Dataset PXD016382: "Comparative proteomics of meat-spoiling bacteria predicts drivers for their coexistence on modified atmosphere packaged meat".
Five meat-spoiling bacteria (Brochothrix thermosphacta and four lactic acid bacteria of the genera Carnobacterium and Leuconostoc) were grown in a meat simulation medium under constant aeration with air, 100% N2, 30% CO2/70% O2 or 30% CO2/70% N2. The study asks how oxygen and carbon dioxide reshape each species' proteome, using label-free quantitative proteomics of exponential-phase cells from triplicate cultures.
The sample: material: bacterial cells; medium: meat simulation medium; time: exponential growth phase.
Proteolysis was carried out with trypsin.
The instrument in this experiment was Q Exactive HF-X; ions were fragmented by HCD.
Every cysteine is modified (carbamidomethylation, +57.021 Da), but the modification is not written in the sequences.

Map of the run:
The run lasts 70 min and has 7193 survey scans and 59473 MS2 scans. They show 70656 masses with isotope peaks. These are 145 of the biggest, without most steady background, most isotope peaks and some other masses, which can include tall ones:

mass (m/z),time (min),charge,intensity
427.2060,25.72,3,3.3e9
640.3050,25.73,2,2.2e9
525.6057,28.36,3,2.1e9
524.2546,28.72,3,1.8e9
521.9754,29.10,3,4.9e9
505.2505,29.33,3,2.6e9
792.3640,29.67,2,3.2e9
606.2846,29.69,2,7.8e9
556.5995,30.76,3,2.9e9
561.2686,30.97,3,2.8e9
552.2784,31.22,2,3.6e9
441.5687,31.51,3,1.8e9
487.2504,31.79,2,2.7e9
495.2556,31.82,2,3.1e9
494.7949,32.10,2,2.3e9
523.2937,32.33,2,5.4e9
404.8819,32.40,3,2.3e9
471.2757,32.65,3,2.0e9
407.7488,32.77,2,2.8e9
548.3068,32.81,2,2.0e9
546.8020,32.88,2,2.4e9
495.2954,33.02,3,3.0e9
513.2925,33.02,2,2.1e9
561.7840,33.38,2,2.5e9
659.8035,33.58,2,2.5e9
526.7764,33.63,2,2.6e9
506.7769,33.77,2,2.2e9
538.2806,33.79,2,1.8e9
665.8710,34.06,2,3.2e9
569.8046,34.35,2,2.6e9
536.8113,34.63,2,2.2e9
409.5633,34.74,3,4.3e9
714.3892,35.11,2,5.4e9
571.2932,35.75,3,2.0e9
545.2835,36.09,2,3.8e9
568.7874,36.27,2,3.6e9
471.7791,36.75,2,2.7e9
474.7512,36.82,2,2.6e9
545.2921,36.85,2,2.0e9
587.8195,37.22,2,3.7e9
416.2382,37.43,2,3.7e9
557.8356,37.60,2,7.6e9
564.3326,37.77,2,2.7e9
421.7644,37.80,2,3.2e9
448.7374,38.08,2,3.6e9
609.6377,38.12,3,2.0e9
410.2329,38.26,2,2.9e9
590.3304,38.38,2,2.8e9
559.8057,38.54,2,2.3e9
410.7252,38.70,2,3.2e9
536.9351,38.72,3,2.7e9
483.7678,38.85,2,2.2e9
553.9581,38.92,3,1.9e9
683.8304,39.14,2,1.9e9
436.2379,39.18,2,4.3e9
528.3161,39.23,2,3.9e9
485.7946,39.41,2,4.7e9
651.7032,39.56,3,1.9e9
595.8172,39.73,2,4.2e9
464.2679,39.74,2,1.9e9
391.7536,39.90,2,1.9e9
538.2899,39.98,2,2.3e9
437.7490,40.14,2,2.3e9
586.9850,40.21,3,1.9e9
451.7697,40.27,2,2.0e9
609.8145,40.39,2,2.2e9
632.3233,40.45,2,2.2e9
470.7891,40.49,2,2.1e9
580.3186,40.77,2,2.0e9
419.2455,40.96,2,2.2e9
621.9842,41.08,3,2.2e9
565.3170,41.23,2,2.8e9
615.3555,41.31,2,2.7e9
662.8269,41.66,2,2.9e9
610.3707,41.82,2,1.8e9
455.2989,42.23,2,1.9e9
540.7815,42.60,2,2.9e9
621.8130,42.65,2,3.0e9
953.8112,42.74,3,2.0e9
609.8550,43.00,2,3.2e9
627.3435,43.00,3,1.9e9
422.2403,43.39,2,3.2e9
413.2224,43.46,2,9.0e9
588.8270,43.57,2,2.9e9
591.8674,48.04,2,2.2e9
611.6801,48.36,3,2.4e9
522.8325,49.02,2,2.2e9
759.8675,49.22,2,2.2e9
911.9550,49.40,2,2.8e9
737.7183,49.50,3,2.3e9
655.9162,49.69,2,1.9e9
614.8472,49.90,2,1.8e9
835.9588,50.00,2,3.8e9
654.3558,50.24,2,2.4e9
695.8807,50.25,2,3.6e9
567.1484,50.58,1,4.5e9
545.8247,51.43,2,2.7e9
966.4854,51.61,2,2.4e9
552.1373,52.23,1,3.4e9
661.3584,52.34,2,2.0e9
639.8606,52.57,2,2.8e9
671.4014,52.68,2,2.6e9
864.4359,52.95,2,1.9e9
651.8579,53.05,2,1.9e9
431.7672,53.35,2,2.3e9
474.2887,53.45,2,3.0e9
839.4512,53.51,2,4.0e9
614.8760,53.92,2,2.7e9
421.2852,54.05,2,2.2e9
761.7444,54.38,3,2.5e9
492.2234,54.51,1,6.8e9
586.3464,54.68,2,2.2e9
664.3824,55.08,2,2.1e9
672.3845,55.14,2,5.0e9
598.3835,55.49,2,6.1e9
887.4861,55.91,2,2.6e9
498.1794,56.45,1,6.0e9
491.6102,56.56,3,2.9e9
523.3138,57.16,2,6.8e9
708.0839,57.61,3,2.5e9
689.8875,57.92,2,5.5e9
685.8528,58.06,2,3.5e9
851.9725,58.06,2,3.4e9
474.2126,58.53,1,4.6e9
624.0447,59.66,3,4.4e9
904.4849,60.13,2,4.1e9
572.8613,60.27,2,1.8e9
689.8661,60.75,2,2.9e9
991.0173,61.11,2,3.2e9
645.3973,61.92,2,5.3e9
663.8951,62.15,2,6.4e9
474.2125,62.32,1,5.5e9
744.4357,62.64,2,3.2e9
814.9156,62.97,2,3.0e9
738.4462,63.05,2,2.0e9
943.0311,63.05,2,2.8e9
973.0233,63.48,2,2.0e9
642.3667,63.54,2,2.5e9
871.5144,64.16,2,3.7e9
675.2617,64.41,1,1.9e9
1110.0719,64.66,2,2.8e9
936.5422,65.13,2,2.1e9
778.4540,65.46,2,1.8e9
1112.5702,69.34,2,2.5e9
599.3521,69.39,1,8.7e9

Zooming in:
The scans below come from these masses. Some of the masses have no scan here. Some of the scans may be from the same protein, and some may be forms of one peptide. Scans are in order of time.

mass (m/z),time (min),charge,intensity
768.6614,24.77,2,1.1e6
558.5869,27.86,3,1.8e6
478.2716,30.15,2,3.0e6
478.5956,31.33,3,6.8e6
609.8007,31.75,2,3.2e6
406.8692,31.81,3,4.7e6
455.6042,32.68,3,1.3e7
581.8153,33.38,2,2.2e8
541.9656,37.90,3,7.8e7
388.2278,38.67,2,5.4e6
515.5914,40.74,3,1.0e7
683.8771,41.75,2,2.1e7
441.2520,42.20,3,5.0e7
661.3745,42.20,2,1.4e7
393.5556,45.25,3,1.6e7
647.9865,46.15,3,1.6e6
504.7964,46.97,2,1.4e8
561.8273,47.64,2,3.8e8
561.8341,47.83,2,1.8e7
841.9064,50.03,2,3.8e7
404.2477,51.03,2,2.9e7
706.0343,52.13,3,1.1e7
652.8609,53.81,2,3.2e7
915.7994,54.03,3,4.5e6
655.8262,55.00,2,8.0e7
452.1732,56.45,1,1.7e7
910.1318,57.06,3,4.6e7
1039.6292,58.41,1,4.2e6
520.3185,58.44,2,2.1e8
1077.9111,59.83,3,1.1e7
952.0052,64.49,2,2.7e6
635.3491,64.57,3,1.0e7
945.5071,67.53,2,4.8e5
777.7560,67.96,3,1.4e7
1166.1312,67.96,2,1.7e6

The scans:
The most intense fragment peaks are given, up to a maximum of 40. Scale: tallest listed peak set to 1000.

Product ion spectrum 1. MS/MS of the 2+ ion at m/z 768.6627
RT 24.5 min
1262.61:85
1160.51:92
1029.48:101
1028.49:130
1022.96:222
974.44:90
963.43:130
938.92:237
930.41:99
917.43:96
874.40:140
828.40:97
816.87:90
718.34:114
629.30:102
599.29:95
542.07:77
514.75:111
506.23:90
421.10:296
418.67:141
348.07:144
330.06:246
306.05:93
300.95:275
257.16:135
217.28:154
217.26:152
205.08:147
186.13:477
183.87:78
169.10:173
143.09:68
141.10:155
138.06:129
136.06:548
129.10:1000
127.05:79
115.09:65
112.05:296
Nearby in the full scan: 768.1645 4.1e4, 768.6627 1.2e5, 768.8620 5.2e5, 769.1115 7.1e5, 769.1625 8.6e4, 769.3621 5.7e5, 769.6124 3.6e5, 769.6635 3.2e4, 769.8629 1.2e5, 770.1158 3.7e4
Interpretation: no reliable match

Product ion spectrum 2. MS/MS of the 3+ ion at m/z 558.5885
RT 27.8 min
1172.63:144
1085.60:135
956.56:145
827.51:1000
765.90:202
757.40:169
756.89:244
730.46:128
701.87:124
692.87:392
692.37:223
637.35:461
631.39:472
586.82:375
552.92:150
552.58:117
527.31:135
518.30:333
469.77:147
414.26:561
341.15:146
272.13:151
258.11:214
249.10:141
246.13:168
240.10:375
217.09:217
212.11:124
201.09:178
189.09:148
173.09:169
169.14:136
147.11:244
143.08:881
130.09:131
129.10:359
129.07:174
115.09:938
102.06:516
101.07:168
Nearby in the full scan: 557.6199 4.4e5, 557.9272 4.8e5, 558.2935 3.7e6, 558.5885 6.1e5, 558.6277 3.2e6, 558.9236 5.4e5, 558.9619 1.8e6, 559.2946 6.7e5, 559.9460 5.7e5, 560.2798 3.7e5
Interpretation: [-17.0265]-QHTEQAEYHQYEK, 90%
From: ATP-binding cassette domain-containing protein (MX635_09630, A0AAW8RCN9)
Matched peaks: 130.09 = y1-NH3, 147.11 = y1, 240.10 = b4 2+, 249.10 = b2, 552.58 = precursor-H2O 3+, 552.92 = precursor-H2O 3+ isotope

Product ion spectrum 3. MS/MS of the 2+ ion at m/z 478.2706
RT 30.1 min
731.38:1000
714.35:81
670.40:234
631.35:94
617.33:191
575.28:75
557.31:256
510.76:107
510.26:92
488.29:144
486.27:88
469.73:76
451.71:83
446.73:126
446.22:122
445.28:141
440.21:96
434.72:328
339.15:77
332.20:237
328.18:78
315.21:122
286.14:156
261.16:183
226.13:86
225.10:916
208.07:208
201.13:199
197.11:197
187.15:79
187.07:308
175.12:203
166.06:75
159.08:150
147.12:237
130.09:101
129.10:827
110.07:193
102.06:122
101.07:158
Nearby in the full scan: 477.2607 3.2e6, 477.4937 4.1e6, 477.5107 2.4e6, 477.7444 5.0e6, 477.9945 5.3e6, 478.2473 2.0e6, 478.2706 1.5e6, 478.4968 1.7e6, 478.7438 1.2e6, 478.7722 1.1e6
Interpretation: DAVIAGNPAK, 99%
From: Acetyltransferase (CKN69_04965, A0A5F0N365)
Matched peaks: 129.10 = y1-H2O, 130.09 = y1-NH3, 147.12 = y1, 159.08 = a2, 187.07 = b2, 201.13 = y2-NH3, 286.14 = b3, 315.21 = y3, 486.27 = y5, 557.31 = y6, 670.40 = y7

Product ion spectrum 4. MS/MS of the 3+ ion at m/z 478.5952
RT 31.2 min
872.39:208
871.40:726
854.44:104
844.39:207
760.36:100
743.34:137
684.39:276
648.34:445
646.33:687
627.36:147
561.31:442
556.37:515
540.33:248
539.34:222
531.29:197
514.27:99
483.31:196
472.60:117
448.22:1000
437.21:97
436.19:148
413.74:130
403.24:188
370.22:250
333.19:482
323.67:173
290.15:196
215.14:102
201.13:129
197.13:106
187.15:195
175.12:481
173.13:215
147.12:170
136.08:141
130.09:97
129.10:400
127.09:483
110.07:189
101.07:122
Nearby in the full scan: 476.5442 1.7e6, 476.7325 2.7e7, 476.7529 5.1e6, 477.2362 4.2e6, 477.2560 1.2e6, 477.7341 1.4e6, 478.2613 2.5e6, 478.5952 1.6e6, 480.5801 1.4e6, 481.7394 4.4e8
Interpretation: NRVIGSGTSLDSAR picked at isotope +1, 99%
From: L-lactate dehydrogenase (ldh, A0AAW8RA11)
Matched peaks: 175.12 = y1, 333.19 = y3, 370.22 = b3, 448.22 = y4, 483.31 = b4, 540.33 = b5, 561.31 = y5, 627.36 = b6, 648.34 = y6, 684.39 = b7

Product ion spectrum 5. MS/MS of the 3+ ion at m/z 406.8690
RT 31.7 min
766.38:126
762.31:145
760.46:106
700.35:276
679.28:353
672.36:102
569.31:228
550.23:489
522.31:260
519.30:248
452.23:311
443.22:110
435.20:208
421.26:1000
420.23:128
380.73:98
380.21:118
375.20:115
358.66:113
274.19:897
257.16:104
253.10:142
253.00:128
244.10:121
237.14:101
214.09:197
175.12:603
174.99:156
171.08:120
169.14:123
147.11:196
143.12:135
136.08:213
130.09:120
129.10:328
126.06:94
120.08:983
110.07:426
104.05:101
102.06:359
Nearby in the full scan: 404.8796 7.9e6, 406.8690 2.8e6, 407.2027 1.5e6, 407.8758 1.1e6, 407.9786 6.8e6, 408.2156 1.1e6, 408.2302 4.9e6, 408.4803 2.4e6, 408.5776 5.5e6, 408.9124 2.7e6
Interpretation: ESVHDETFVR, 99%
From: ATP-binding cassette domain-containing protein (MX635_09630, A0AAW8RCN9)
Matched peaks: 102.06 = a1, 110.07 = immonium H, 120.08 = immonium F, 175.12 = y1, 237.14 = int VH, 253.10 = int HD, 257.16 = y2-NH3, 274.19 = y2, 421.26 = y3, 435.20 = b4-H2O, 443.22 = y7-H2O 2+, 452.23 = y7 2+, 522.31 = y4, 550.23 = b5-H2O, 679.28 = b6-H2O, 766.38 = y6

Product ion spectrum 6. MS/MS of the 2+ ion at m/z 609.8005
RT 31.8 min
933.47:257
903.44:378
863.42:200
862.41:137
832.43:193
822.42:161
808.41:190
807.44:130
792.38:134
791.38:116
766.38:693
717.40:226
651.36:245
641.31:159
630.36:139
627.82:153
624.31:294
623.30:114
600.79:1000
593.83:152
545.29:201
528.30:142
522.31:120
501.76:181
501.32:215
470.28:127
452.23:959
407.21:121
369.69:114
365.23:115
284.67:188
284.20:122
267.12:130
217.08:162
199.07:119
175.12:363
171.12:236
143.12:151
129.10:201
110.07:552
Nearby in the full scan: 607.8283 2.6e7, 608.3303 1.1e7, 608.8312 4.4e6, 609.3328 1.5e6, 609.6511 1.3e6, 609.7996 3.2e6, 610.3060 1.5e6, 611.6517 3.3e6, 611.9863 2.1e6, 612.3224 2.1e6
Same neutral mass as scan 5, at another charge and at about the same time. Recurring here: scan 5's y1, y4, y6 and y7 2+.
Interpretation: ESVHDETFVR, 99%
From: ATP-binding cassette domain-containing protein (MX635_09630, A0AAW8RCN9)
Matched peaks: 110.07 = immonium H, 175.12 = y1, 199.07 = b2-H2O, 217.08 = b2, 452.23 = y7 2+, 501.76 = y8 2+, 522.31 = y4, 600.79 = precursor-H2O 2+, 651.36 = y5, 766.38 = y6, 903.44 = y7

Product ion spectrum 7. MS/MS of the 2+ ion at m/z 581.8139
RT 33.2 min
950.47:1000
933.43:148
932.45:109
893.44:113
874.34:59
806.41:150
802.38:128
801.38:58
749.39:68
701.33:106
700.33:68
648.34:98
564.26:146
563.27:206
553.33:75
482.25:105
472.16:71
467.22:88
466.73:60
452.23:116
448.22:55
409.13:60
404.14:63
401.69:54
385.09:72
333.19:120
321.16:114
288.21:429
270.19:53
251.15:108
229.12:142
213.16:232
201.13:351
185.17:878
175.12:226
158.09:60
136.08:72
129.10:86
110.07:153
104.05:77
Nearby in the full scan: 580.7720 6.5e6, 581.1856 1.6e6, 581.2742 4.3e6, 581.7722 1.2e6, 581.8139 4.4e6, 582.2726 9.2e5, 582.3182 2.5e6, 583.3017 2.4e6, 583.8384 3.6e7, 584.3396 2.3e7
Interpretation: VIGSGTSLDSAR, 99%
From: L-lactate dehydrogenase (ldh, A0AAW8RA11)
Matched peaks: 158.09 = y1-NH3, 175.12 = y1, 185.17 = a2, 201.13 = int SL, 213.16 = b2, 229.12 = int LD, 270.19 = b3, 333.19 = y3, 448.22 = y4, 466.73 = y10-H2O 2+, 467.22 = y10-NH3 2+, 648.34 = y6, 749.39 = y7, 806.41 = y8, 893.44 = y9, 932.45 = y10-H2O, 950.47 = y10

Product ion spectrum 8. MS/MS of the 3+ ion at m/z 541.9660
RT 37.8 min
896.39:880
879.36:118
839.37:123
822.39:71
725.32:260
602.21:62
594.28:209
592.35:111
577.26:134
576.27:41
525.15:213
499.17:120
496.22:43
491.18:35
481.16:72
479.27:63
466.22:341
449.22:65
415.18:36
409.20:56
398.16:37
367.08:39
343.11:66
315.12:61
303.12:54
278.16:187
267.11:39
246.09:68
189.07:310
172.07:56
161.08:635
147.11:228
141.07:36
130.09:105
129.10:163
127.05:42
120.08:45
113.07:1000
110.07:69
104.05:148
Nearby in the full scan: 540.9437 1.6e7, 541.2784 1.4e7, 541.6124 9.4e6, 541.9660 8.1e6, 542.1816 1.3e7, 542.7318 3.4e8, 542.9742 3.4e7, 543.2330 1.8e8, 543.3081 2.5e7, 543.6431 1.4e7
Interpretation: HVIEIPLSDSEKEK, 90%
From: L-lactate dehydrogenase (ldh, A0AAW8RA11)
Matched peaks: 110.07 = immonium H, 130.09 = y1-NH3, 147.11 = y1, 479.27 = b4, 592.35 = b5, 822.39 = y7

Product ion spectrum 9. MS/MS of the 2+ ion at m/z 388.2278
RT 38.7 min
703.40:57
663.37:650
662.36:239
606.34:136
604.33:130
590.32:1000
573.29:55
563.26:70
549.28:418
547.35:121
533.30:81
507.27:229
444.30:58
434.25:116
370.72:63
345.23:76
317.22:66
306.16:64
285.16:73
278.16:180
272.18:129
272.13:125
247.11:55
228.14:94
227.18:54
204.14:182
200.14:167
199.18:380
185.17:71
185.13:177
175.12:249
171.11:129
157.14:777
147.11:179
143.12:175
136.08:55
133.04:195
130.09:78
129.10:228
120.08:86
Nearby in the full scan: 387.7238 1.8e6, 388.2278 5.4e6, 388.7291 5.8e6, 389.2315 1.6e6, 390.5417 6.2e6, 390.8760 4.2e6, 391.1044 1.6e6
Interpretation: IVGDIMK, 90%
From: L-lactate dehydrogenase (ldh, A0AAW8RA11)
Matched peaks: 130.09 = y1-NH3, 147.11 = y1, 185.17 = a2, 278.16 = y2, 662.36 = y6

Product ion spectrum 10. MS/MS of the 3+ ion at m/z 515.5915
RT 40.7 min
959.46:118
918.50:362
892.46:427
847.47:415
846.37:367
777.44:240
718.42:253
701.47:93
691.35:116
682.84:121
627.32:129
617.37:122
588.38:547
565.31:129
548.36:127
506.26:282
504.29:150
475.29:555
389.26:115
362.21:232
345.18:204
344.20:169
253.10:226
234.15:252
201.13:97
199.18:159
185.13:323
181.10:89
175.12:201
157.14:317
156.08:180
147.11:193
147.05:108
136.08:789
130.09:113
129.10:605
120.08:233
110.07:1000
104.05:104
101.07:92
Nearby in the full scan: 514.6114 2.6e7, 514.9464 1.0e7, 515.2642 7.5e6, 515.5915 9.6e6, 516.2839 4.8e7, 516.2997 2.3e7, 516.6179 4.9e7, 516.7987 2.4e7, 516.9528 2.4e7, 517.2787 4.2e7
Interpretation: YQDRPDFIEYAK, 90%
From: Steroid 5-alpha reductase (CKN69_04635, A0A2R8A3M1)
Matched peaks: 120.08 = immonium F, 130.09 = y1-NH3, 136.08 = immonium Y, 147.11 = y1, 201.13 = y2-NH3, 627.32 = y10 2+, 682.84 = y11-NH3 2+, 691.35 = y11 2+

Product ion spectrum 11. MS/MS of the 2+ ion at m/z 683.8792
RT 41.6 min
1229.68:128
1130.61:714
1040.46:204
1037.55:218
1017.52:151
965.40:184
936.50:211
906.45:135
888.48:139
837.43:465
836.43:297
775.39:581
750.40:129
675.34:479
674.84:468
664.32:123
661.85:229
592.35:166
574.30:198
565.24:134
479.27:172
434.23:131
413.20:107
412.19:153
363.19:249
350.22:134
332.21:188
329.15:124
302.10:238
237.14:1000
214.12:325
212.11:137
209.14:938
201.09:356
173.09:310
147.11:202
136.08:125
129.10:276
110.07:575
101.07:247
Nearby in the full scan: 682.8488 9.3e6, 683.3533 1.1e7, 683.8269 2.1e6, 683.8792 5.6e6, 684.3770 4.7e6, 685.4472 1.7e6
Relative to scan 8, this peptide measures about 257.13 Da lighter. Recurring here: scan 8's b4, b5 and y1.
Interpretation: HVIEIPLSDSEK, 90%
From: L-lactate dehydrogenase (ldh, A0AAW8RA11)
Matched peaks: 110.07 = immonium H, 129.10 = y1-H2O, 147.11 = y1, 209.14 = a2, 237.14 = b2, 332.21 = b3-H2O, 350.22 = b3, 363.19 = y3, 479.27 = b4, 592.35 = b5, 775.39 = y7, 888.48 = y8, 1017.52 = y9, 1130.61 = y10, 1229.68 = y11

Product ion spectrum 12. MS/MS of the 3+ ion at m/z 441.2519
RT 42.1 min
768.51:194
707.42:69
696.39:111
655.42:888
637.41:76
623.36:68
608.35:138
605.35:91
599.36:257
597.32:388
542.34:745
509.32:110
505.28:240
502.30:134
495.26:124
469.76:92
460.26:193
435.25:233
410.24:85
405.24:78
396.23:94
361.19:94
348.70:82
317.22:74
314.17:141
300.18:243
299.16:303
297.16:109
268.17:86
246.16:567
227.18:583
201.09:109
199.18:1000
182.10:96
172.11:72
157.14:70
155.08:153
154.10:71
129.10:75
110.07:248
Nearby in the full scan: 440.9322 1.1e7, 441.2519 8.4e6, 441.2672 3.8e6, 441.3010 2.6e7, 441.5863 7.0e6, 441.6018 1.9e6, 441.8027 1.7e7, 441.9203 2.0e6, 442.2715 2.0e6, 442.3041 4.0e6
Interpretation: QAIAELVHVDAR, 99%
From: L-lactate dehydrogenase (ldh, A0AAW8RA11)
Matched peaks: 110.07 = immonium H, 172.11 = a2, 182.10 = b2-H2O, 246.16 = y2, 299.16 = y5 2+, 314.17 = int IAE, 348.70 = y6 2+, 361.19 = y3, 405.24 = y7 2+, 435.25 = precursor-H2O 3+, 460.26 = y4, 469.76 = y8 2+, 495.26 = b5-H2O, 505.28 = y9 2+, 597.32 = y5, 608.35 = b6-H2O, 696.39 = y6, 707.42 = b7-H2O
Looks chimeric with: IILPQAVK, charge 2, m/z 441.30; its peaks: 227.18 = b2, 317.22 = y3, 542.34 = y5, 655.42 = y6, 768.51 = y7

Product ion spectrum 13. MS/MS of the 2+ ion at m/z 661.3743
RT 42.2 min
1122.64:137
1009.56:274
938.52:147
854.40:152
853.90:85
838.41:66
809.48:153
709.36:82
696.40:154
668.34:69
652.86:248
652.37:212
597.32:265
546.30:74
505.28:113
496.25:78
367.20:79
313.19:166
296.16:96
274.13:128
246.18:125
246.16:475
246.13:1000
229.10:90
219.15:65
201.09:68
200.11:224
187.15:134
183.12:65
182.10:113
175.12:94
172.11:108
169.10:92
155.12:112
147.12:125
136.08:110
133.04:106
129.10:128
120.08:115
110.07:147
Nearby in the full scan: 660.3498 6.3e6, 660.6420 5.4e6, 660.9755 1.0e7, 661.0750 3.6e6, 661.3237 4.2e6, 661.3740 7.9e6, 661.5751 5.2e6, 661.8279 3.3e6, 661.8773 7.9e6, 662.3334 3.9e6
The same neutral mass as scan 12, at another charge and at about the same time. The peaks in common include scan 12's y2, y5 and y9 2+.
Interpretation: QAIAELVHVDAR, 99%
From: L-lactate dehydrogenase (ldh, A0AAW8RA11)
Matched peaks: 110.07 = immonium H, 172.11 = a2, 175.12 = y1, 182.10 = b2-H2O, 200.11 = b2, 201.09 = int AE, 246.16 = y2, 296.16 = b3-NH3, 313.19 = b3, 367.20 = b4-NH3, 496.25 = b5-NH3, 505.28 = y9 2+, 597.32 = y5, 652.37 = precursor-H2O 2+, 652.86 = precursor-NH3 2+, 809.48 = y7, 938.52 = y8, 1009.56 = y9, 1122.64 = y10

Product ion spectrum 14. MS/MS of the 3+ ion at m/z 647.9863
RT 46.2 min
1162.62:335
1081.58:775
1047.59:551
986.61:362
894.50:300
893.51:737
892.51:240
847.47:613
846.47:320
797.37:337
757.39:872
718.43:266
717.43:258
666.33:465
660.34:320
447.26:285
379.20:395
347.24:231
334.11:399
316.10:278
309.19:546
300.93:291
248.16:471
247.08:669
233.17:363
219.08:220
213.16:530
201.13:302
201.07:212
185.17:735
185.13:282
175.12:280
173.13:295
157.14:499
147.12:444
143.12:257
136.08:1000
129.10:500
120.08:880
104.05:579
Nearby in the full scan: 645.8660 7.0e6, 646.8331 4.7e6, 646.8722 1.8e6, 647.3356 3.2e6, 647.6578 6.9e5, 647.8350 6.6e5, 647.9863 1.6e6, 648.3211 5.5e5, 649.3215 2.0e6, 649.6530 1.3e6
Interpretation: EKMIAGEFYN[+0.9840]PGDAELR picked at isotope +1, 20%; EKMIAGEFYNPGDAELR picked at isotope +2, 15%; AIADM[+15.9949]KDGEVVMFENTR, 10%; anything else, 55%
From: Acetyltransferase (CKN69_04965, A0A5F0N365), if the peptide is right
Matched peaks for the leading candidate: 104.05 = immonium M, 120.08 = immonium F, 136.08 = immonium Y, 175.12 = y1, 379.20 = y7 2+, 660.34 = y6, 757.39 = y7

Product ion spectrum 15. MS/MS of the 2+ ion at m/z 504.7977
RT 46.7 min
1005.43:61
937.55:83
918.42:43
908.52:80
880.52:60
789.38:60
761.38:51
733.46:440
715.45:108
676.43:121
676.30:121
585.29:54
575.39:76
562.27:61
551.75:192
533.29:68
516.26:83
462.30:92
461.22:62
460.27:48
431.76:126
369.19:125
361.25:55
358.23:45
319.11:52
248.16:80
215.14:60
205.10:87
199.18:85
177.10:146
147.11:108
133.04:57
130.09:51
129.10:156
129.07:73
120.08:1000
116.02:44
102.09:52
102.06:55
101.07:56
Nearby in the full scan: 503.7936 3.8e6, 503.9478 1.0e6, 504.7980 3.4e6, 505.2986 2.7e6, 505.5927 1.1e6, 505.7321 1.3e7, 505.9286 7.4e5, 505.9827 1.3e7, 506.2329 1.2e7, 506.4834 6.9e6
Interpretation: AGFGTLTLTK, 99%
From: DUF2507 domain-containing protein (CKN69_12935, A0A7Z8CYJ8)
Matched peaks: 101.07 = a2, 120.08 = immonium F, 129.07 = b2, 129.10 = y1-H2O, 130.09 = y1-NH3, 147.11 = y1, 177.10 = int GF-CO, 205.10 = int GF, 215.14 = int TL, 248.16 = y2, 358.23 = y7-H2O 2+, 361.25 = y3, 431.76 = y8-H2O 2+, 460.27 = y9-H2O 2+, 462.30 = y4, 575.39 = y5, 676.43 = y6, 715.45 = y7-H2O, 733.46 = y7, 880.52 = y8, 937.55 = y9

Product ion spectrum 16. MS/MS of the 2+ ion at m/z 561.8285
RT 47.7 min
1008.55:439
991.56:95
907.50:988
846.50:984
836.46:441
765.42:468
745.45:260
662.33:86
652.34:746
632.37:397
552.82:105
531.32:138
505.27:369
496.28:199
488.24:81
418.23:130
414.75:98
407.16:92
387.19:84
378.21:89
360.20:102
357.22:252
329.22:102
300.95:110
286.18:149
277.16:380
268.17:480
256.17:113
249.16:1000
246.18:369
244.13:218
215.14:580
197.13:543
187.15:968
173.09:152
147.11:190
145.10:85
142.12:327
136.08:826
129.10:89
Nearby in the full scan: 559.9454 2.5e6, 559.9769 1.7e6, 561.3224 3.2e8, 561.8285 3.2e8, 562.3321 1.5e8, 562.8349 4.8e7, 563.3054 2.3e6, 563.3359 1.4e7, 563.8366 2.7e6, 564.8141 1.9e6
Interpretation: IYTLTGDIVK, 90%
From: DUF2507 domain-containing protein (CKN69_12935, A0A7Z8CYJ8)
Matched peaks: 129.10 = y1-H2O, 136.08 = immonium Y, 147.11 = y1, 246.18 = y2, 249.16 = a2, 277.16 = b2, 360.20 = b3-H2O, 378.21 = b3, 387.19 = int LTGD, 414.75 = y8-H2O 2+, 496.28 = y9-H2O 2+, 531.32 = y5, 552.82 = precursor-H2O 2+, 632.37 = y6, 745.45 = y7, 846.50 = y8, 991.56 = y9-H2O
Looks chimeric with: ITAALFSGDVK, charge 2, m/z 561.32; its peaks: 215.14 = b2, 286.18 = b3, 357.22 = b4, 418.23 = y4, 505.27 = y5, 652.34 = y6, 765.42 = y7, 836.46 = y8, 907.50 = y9, 1008.55 = y10

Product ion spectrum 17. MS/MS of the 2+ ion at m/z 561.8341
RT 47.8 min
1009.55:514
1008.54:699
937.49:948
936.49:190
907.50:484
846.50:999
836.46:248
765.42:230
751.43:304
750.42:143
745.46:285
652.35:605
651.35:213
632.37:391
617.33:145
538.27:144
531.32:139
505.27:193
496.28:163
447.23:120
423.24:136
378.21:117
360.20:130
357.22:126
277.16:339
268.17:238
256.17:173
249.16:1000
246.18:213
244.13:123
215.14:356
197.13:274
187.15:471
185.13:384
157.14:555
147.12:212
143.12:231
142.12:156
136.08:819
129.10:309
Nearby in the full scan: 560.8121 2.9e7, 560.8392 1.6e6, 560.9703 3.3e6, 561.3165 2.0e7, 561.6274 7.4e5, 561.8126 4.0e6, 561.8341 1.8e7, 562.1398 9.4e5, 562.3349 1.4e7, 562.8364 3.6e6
The same precursor as scan 16 and at about the same time. The peaks in common include scan 16's b2, b3, y1, y2, y5, y6, y7 and y8.
Interpretation: IYTLTGDIVK, 99%
From: DUF2507 domain-containing protein (CKN69_12935, A0A7Z8CYJ8)
Matched peaks: 129.10 = y1-H2O, 136.08 = immonium Y, 147.12 = y1, 246.18 = y2, 249.16 = a2, 277.16 = b2, 360.20 = b3-H2O, 378.21 = b3, 496.28 = y9-H2O 2+, 531.32 = y5, 632.37 = y6, 745.46 = y7, 846.50 = y8
Looks chimeric with: IAGEVLDTFR, charge 2, m/z 560.81; its peaks: 185.13 = b2, 423.24 = y3, 538.27 = y4, 651.35 = y5, 750.42 = y6, 936.49 = y8

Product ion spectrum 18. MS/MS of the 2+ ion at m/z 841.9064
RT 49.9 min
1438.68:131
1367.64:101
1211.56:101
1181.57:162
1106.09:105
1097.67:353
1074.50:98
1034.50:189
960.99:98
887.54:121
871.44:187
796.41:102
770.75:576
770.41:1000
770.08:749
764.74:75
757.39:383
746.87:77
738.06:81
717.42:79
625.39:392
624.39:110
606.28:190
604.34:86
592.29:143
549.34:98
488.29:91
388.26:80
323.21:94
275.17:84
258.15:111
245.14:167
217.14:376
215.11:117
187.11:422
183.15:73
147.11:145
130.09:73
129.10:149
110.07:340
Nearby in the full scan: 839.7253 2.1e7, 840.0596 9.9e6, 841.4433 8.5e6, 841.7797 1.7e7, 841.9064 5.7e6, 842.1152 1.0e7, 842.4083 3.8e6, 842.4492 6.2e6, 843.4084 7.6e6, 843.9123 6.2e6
Interpretation: MIAGEFYNPGDAELR, 99%
From: Acetyltransferase (CKN69_04965, A0A5F0N365)
Matched peaks: 217.14 = a2, 245.14 = b2, 488.29 = y4, 757.39 = y7, 871.44 = y8, 1034.50 = y9, 1181.57 = y10, 1367.64 = y12, 1438.68 = y13

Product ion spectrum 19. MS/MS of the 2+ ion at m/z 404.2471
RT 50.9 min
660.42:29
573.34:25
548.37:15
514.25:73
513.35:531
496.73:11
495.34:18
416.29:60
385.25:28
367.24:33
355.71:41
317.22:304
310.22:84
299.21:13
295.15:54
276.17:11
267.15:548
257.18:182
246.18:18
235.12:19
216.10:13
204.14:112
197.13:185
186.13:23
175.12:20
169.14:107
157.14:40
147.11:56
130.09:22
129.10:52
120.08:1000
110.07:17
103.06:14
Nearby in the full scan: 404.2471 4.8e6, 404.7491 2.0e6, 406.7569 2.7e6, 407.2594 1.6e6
Interpretation: FFPVLGK, 99%
From: Steroid 5-alpha reductase (CKN69_04635, A0A2R8A3M1)
Matched peaks: 120.08 = immonium F, 129.10 = y1-H2O, 130.09 = y1-NH3, 147.11 = y1, 169.14 = int PV-CO, 186.13 = y2-H2O, 197.13 = int PV, 204.14 = y2, 257.18 = y5 2+, 267.15 = a2, 295.15 = b2, 299.21 = y3-H2O, 310.22 = int PVL, 317.22 = y3, 367.24 = int PVLG, 416.29 = y4, 513.35 = y5, 660.42 = y6

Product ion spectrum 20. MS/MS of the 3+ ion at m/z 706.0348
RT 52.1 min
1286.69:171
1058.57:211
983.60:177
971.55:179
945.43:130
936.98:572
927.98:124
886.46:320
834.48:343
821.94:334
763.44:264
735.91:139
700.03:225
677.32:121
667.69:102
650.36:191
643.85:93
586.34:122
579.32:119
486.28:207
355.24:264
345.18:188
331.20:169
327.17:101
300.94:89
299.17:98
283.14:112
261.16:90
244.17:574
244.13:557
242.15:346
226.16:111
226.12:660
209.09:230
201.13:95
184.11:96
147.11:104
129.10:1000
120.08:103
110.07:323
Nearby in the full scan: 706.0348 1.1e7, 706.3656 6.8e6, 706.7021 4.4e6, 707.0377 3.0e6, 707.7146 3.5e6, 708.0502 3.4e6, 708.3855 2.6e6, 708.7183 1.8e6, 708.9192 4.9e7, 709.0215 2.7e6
Interpretation: DKTEGDAIDLSHALAFTSPK, 99%
From: L-lactate dehydrogenase (ldh, A0AAW8RA11)
Matched peaks: 110.07 = immonium H, 120.08 = immonium F, 129.10 = y1-H2O, 147.11 = y1, 201.13 = int LS, 226.12 = b2-H2O, 226.16 = y2-H2O, 244.13 = b2, 244.17 = y2, 327.17 = b3-H2O, 331.20 = y3, 345.18 = b3, 486.28 = y9 2+, 579.32 = y5, 586.34 = y11 2+, 643.85 = y12 2+, 650.36 = y6, 667.69 = y19 3+, 677.32 = b13 2+, 700.03 = precursor-H2O 3+, 735.91 = y14 2+, 763.44 = y7, 821.94 = y16 2+, 834.48 = y8, 886.46 = y17 2+, 927.98 = y18-H2O 2+, 936.98 = y18 2+, 945.43 = b9, 971.55 = y9, 1058.57 = y10, 1286.69 = y12

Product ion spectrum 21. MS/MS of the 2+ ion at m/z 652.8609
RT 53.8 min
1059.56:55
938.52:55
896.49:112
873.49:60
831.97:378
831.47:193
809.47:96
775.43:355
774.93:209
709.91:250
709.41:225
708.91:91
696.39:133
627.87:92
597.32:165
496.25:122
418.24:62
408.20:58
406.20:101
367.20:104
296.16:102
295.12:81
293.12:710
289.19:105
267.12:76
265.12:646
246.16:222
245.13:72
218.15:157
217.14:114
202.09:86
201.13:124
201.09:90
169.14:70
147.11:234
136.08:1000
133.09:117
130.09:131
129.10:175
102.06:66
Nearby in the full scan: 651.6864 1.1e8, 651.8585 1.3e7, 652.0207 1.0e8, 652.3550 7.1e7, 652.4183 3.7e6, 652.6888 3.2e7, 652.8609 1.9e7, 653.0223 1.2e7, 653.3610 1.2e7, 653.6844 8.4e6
Compared with scan 12, the neutral mass is about 17.03 Da lighter. Recurring here: scan 12's y2, y5 and y6.
Interpretation: [-17.0265]-QAIAELVHVDAR, 90%
From: L-lactate dehydrogenase (ldh, A0AAW8RA11)
Matched peaks: 102.06 = immonium E, 246.16 = y2, 296.16 = b3, 367.20 = b4, 496.25 = b5, 597.32 = y5, 696.39 = y6, 809.47 = y7, 938.52 = y8, 1059.56 = b10

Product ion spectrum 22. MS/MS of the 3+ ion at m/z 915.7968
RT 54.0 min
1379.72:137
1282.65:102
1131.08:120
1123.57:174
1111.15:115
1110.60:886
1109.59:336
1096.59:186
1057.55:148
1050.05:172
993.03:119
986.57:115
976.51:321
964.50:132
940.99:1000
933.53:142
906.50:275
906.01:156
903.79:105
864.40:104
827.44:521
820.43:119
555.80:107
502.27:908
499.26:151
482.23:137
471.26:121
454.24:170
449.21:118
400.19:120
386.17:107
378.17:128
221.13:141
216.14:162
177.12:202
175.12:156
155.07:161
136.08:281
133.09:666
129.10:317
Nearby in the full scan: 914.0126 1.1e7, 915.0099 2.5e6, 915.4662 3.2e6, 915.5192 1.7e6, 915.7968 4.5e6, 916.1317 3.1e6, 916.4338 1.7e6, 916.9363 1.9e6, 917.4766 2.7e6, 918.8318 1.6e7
Interpretation: IGDNVM[+15.9949]FAPGVQLYSATHPLDPTER picked at isotope +1, 90%
From: Acetyltransferase (CKN69_04965, A0A5F0N365)
Matched peaks: 136.08 = immonium Y, 175.12 = y1, 386.17 = int GDNV, 400.19 = b4, 471.26 = a5, 482.23 = b5-NH3, 499.26 = b5, 502.27 = y4, 827.44 = y7, 864.40 = b8, 940.99 = y17 2+, 964.50 = y8, 976.51 = y18 2+, 1050.05 = y19 2+, 1123.57 = y20 2+

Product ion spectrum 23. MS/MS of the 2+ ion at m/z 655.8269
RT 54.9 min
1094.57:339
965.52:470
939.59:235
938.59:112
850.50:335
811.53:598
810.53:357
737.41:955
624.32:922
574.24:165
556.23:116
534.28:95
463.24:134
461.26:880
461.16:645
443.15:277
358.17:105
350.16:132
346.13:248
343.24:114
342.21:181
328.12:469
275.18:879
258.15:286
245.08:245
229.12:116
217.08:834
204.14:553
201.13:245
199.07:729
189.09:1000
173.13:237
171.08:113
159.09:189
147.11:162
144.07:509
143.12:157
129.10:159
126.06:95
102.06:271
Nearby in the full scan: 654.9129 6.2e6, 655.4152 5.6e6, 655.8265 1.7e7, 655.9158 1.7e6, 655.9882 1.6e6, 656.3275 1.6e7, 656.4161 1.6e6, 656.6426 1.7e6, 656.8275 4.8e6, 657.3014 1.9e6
Interpretation: DTEDILYWAGK, 99%
From: DUF2507 domain-containing protein (CKN69_12935, A0A7Z8CYJ8)
Matched peaks: 102.06 = immonium E, 129.10 = y1-H2O, 147.11 = y1, 159.09 = immonium W, 189.09 = a2, 199.07 = b2-H2O, 201.13 = int DI-CO, 204.14 = y2, 217.08 = b2, 229.12 = int DI, 245.08 = int ED, 258.15 = y3-NH3, 275.18 = y3, 328.12 = b3-H2O, 342.21 = int DIL, 346.13 = b3, 350.16 = int YW, 358.17 = int EDI, 443.15 = b4-H2O, 461.16 = b4, 461.26 = y4, 463.24 = int LYW, 534.28 = int LYWA, 556.23 = b5-H2O, 574.24 = b5, 624.32 = y5, 737.41 = y6, 850.50 = y7, 965.52 = y8, 1094.57 = y9

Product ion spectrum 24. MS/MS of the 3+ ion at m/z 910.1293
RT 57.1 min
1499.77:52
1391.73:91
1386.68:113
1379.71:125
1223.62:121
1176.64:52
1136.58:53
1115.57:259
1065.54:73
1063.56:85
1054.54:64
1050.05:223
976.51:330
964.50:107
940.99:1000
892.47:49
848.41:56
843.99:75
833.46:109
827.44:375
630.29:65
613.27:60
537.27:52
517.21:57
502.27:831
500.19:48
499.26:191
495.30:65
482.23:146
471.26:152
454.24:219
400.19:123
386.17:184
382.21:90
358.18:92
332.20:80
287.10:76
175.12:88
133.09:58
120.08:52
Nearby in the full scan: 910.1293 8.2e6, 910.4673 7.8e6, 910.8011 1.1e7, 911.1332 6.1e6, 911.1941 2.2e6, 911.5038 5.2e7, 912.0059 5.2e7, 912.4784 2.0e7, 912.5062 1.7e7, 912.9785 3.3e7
Interpretation: IGDNVMFAPGVQLYSATHPLDPTER, 99%
From: Acetyltransferase (CKN69_04965, A0A5F0N365)
Matched peaks: 120.08 = immonium F, 175.12 = y1, 287.10 = int GDN, 382.21 = int PGVQ, 386.17 = int GDNV, 400.19 = b4, 471.26 = a5, 482.23 = b5-NH3, 495.30 = int PGVQL, 499.26 = b5, 502.27 = y4, 613.27 = b6-NH3, 630.29 = b6, 827.44 = y7, 848.41 = b8, 892.47 = y16 2+, 940.99 = y17 2+, 964.50 = y8, 976.51 = y18 2+, 1050.05 = y19 2+, 1065.54 = y9, 1115.57 = y20 2+, 1136.58 = y10, 1223.62 = y11, 1386.68 = y12, 1499.77 = y13

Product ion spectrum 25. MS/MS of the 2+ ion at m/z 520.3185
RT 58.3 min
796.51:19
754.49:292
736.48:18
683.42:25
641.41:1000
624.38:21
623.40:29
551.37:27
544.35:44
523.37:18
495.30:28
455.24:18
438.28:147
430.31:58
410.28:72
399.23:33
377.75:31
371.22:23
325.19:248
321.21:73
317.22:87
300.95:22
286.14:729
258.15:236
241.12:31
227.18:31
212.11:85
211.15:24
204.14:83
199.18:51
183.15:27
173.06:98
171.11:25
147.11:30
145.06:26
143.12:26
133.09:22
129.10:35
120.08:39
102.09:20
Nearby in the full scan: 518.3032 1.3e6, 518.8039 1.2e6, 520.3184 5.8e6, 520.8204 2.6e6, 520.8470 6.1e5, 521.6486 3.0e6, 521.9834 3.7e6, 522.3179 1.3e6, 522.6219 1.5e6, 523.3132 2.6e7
Interpretation: DGLLPNLLGK, 99%
From: DUF2507 domain-containing protein (CKN69_12935, A0A7Z8CYJ8)
Matched peaks: 129.10 = y1-H2O, 143.12 = int GL-CO, 145.06 = a2, 147.11 = y1, 171.11 = int GL, 173.06 = b2, 183.15 = int LP-CO, 199.18 = int LL-CO, 204.14 = y2, 211.15 = int LP, 212.11 = int PN, 227.18 = int LL, 258.15 = a3, 286.14 = b3, 317.22 = y3, 321.21 = y6 2+, 325.19 = int LPN, 377.75 = y7 2+, 399.23 = b4, 430.31 = y4, 438.28 = int LLPN, 495.30 = int PNLLG, 544.35 = y5, 624.38 = y6-NH3, 641.41 = y6, 754.49 = y7

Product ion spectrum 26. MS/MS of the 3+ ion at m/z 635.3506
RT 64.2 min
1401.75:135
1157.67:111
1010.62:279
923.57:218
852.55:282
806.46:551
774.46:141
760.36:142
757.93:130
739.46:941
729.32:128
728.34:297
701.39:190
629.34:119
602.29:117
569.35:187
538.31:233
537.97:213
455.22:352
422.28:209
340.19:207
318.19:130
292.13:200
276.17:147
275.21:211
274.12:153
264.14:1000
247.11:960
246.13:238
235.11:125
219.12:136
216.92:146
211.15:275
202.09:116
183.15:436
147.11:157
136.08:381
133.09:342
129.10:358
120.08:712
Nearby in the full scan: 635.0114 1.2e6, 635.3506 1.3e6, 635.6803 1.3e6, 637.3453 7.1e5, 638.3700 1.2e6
Interpretation: QYPLEDFSAIGLFFKK picked at isotope +1, 99%
From: DUF2507 domain-containing protein (CKN69_12935, A0A7Z8CYJ8)
Matched peaks: 120.08 = immonium F, 129.10 = y1-H2O, 136.08 = immonium Y, 147.11 = y1, 183.15 = int PL-CO, 211.15 = int PL, 235.11 = int FS, 264.14 = a2, 274.12 = b2-H2O, 275.21 = y2, 276.17 = int FK, 292.13 = b2, 318.19 = int GLF, 340.19 = int PLE, 422.28 = y3, 455.22 = int PLED, 537.97 = y14 3+, 538.31 = y14 3+ isotope, 569.35 = y4, 602.29 = int PLEDF, 629.34 = precursor-NH3 3+, 701.39 = y12 2+, 728.34 = b6-H2O, 729.32 = b6-NH3, 739.46 = y6, 757.93 = y13 2+, 806.46 = y14 2+, 852.55 = y7, 923.57 = y8, 1010.62 = y9, 1401.75 = y12

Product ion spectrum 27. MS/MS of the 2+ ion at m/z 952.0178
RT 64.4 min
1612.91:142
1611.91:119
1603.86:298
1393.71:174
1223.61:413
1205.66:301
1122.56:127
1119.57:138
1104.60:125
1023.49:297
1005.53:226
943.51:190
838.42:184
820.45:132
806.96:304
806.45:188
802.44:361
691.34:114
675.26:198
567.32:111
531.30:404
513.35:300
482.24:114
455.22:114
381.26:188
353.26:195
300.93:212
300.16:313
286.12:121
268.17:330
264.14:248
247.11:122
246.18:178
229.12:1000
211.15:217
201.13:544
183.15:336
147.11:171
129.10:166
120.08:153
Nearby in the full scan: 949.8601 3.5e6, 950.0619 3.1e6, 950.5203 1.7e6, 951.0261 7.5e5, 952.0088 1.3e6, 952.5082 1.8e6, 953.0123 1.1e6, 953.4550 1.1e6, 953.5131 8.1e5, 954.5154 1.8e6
Interpretation: QYPLEDFSAIGLFFKK, 60%; anything else, 40%
From: DUF2507 domain-containing protein (CKN69_12935, A0A7Z8CYJ8), if the peptide is right
Matched peaks: 120.08 = immonium F, 147.11 = y1, 264.14 = a2, 806.45 = y14 2+, 806.96 = y14 2+ isotope, 1611.91 = y14, 1612.91 = y14 isotope

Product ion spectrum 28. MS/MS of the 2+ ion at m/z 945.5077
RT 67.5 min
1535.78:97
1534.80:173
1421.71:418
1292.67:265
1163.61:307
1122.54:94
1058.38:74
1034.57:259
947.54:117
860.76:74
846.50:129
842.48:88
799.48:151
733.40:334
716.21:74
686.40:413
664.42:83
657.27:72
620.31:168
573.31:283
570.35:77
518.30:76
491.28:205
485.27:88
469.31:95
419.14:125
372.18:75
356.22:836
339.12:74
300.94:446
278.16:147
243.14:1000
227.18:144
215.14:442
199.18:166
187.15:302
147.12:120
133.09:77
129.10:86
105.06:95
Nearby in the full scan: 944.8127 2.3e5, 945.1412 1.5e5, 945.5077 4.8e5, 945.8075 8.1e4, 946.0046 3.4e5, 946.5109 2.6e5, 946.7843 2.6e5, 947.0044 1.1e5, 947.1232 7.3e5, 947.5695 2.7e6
Interpretation: LELLEEESTILENVMK, 99%
From: ATP-binding cassette domain-containing protein (MX635_09630, A0AAW8RCN9)
Matched peaks: 129.10 = y1-H2O, 147.12 = y1, 199.18 = int LL-CO, 215.14 = a2, 227.18 = int LL, 243.14 = b2, 278.16 = y2, 356.22 = b3, 372.18 = int LEE, 469.31 = b4, 485.27 = int ELLE, 491.28 = y4, 620.31 = y5, 733.40 = y6, 846.50 = y7, 947.54 = y8, 1034.57 = y9, 1163.61 = y10, 1292.67 = y11, 1421.71 = y12, 1534.80 = y13

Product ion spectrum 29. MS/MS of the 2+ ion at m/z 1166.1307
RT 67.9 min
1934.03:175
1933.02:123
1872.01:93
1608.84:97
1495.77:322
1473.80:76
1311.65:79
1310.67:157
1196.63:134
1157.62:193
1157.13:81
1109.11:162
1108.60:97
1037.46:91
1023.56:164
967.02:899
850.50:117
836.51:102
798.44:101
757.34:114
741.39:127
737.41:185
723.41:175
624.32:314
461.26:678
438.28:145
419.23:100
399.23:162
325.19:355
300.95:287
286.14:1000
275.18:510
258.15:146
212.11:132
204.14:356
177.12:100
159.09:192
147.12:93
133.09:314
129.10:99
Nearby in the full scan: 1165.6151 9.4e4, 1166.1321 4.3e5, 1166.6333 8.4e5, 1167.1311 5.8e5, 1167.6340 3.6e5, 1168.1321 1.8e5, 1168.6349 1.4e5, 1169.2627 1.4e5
Against scan 23, this peptide measures about 1020.61 Da heavier. The peaks in common include scan 23's y1, y2, y3, y4, y5, y6 and y7.
Interpretation: DGLLPNLLGKDTEDILYWAGK, 99%
From: DUF2507 domain-containing protein (CKN69_12935, A0A7Z8CYJ8)
Matched peaks: 129.10 = y1-H2O, 147.12 = y1, 159.09 = immonium W, 204.14 = y2, 212.11 = int PN, 258.15 = a3, 275.18 = y3, 286.14 = b3, 325.19 = int LPN, 399.23 = b4, 438.28 = int LLPN, 461.26 = y4, 624.32 = y5, 723.41 = b7, 737.41 = y6, 741.39 = b14 2+, 836.51 = b8, 850.50 = y7, 967.02 = y17 2+, 1023.56 = y18 2+, 1108.60 = y20 2+, 1109.11 = y20 2+ isotope, 1157.13 = precursor-H2O 2+, 1157.62 = precursor-NH3 2+, 1495.77 = y13, 1608.84 = y14, 1933.02 = y17, 1934.03 = y17 isotope

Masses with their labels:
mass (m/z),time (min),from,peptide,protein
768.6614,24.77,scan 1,no label,-
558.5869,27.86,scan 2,[-17.0265]-QHTEQAEYHQYEK,ATP-binding cassette domain-containing protein (A0AAW8RCN9)
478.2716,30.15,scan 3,DAVIAGNPAK,Acetyltransferase (A0A5F0N365)
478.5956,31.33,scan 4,NRVIGSGTSLDSAR picked at isotope +1,ldh
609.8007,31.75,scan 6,ESVHDETFVR,ATP-binding cassette domain-containing protein (A0AAW8RCN9)
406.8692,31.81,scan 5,ESVHDETFVR,ATP-binding cassette domain-containing protein (A0AAW8RCN9)
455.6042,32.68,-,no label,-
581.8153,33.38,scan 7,VIGSGTSLDSAR,ldh
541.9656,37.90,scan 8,HVIEIPLSDSEKEK,ldh
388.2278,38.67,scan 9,IVGDIMK,ldh
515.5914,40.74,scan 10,YQDRPDFIEYAK,Steroid 5-alpha reductase (A0A2R8A3M1)
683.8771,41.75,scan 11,HVIEIPLSDSEK,ldh
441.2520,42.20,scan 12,QAIAELVHVDAR,ldh
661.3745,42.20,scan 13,QAIAELVHVDAR,ldh
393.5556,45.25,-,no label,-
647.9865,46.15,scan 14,EKMIAGEFYN[+0.9840]PGDAELR picked at isotope +1 (only a guess),"Acetyltransferase (A0A5F0N365), if the peptide is right"
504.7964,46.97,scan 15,AGFGTLTLTK,DUF2507 domain-containing protein (A0A7Z8CYJ8)
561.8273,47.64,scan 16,IYTLTGDIVK,DUF2507 domain-containing protein (A0A7Z8CYJ8)
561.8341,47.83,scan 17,IYTLTGDIVK,DUF2507 domain-containing protein (A0A7Z8CYJ8)
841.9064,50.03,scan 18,MIAGEFYNPGDAELR,Acetyltransferase (A0A5F0N365)
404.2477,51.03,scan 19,FFPVLGK,Steroid 5-alpha reductase (A0A2R8A3M1)
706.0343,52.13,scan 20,DKTEGDAIDLSHALAFTSPK,ldh
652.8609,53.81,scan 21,[-17.0265]-QAIAELVHVDAR,ldh
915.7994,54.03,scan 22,IGDNVM[+15.9949]FAPGVQLYSATHPLDPTER picked at isotope +1,Acetyltransferase (A0A5F0N365)
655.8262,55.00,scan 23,DTEDILYWAGK,DUF2507 domain-containing protein (A0A7Z8CYJ8)
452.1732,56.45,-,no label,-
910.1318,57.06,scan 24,IGDNVMFAPGVQLYSATHPLDPTER,Acetyltransferase (A0A5F0N365)
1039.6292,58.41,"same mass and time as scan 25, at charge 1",DGLLPNLLGK,DUF2507 domain-containing protein (A0A7Z8CYJ8)
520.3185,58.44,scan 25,DGLLPNLLGK,DUF2507 domain-containing protein (A0A7Z8CYJ8)
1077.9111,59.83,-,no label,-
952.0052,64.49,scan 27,QYPLEDFSAIGLFFKK (uncertain),"DUF2507 domain-containing protein (A0A7Z8CYJ8), if the peptide is right"
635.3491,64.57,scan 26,QYPLEDFSAIGLFFKK picked at isotope +1,DUF2507 domain-containing protein (A0A7Z8CYJ8)
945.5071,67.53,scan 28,LELLEEESTILENVMK,ATP-binding cassette domain-containing protein (A0AAW8RCN9)
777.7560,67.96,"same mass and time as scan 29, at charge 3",DGLLPNLLGKDTEDILYWAGK,DUF2507 domain-containing protein (A0A7Z8CYJ8)
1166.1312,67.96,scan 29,DGLLPNLLGKDTEDILYWAGK,DUF2507 domain-containing protein (A0A7Z8CYJ8)

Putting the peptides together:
- Scans 2, 5, 6 and 28: 3 peptides of ATP-binding cassette domain-containing protein (MX635_09630, A0AAW8RCN9). These scans cover residues 172-184 and 338-363 of its 521 residues.
- Scans 3, 18, 22 and 24: 3 peptides of Acetyltransferase (CKN69_04965, A0A5F0N365). These scans cover residues 8-22, 95-119 and 168-177 of its 186 residues. Scan 14 may belong here too.
- Scans 4, 7, 8, 9, 11, 12, 13, 20 and 21: 7 peptides of L-lactate dehydrogenase (ldh, A0AAW8RA11). These scans cover residues 45-64, 108-114, 144-157, 160-171 and 288-301 of its 322 residues.
- Scans 10 and 19: 2 peptides of Steroid 5-alpha reductase (CKN69_04635, A0A2R8A3M1). These scans cover residues 234-245 and 250-256 of its 258 residues.
- Scans 15, 16, 17, 23, 25, 26 and 29: 6 peptides of DUF2507 domain-containing protein (CKN69_12935, A0A7Z8CYJ8). These scans cover residues 29-49, 54-79 and 86-95 of its 318 residues. Scan 27 may belong here too.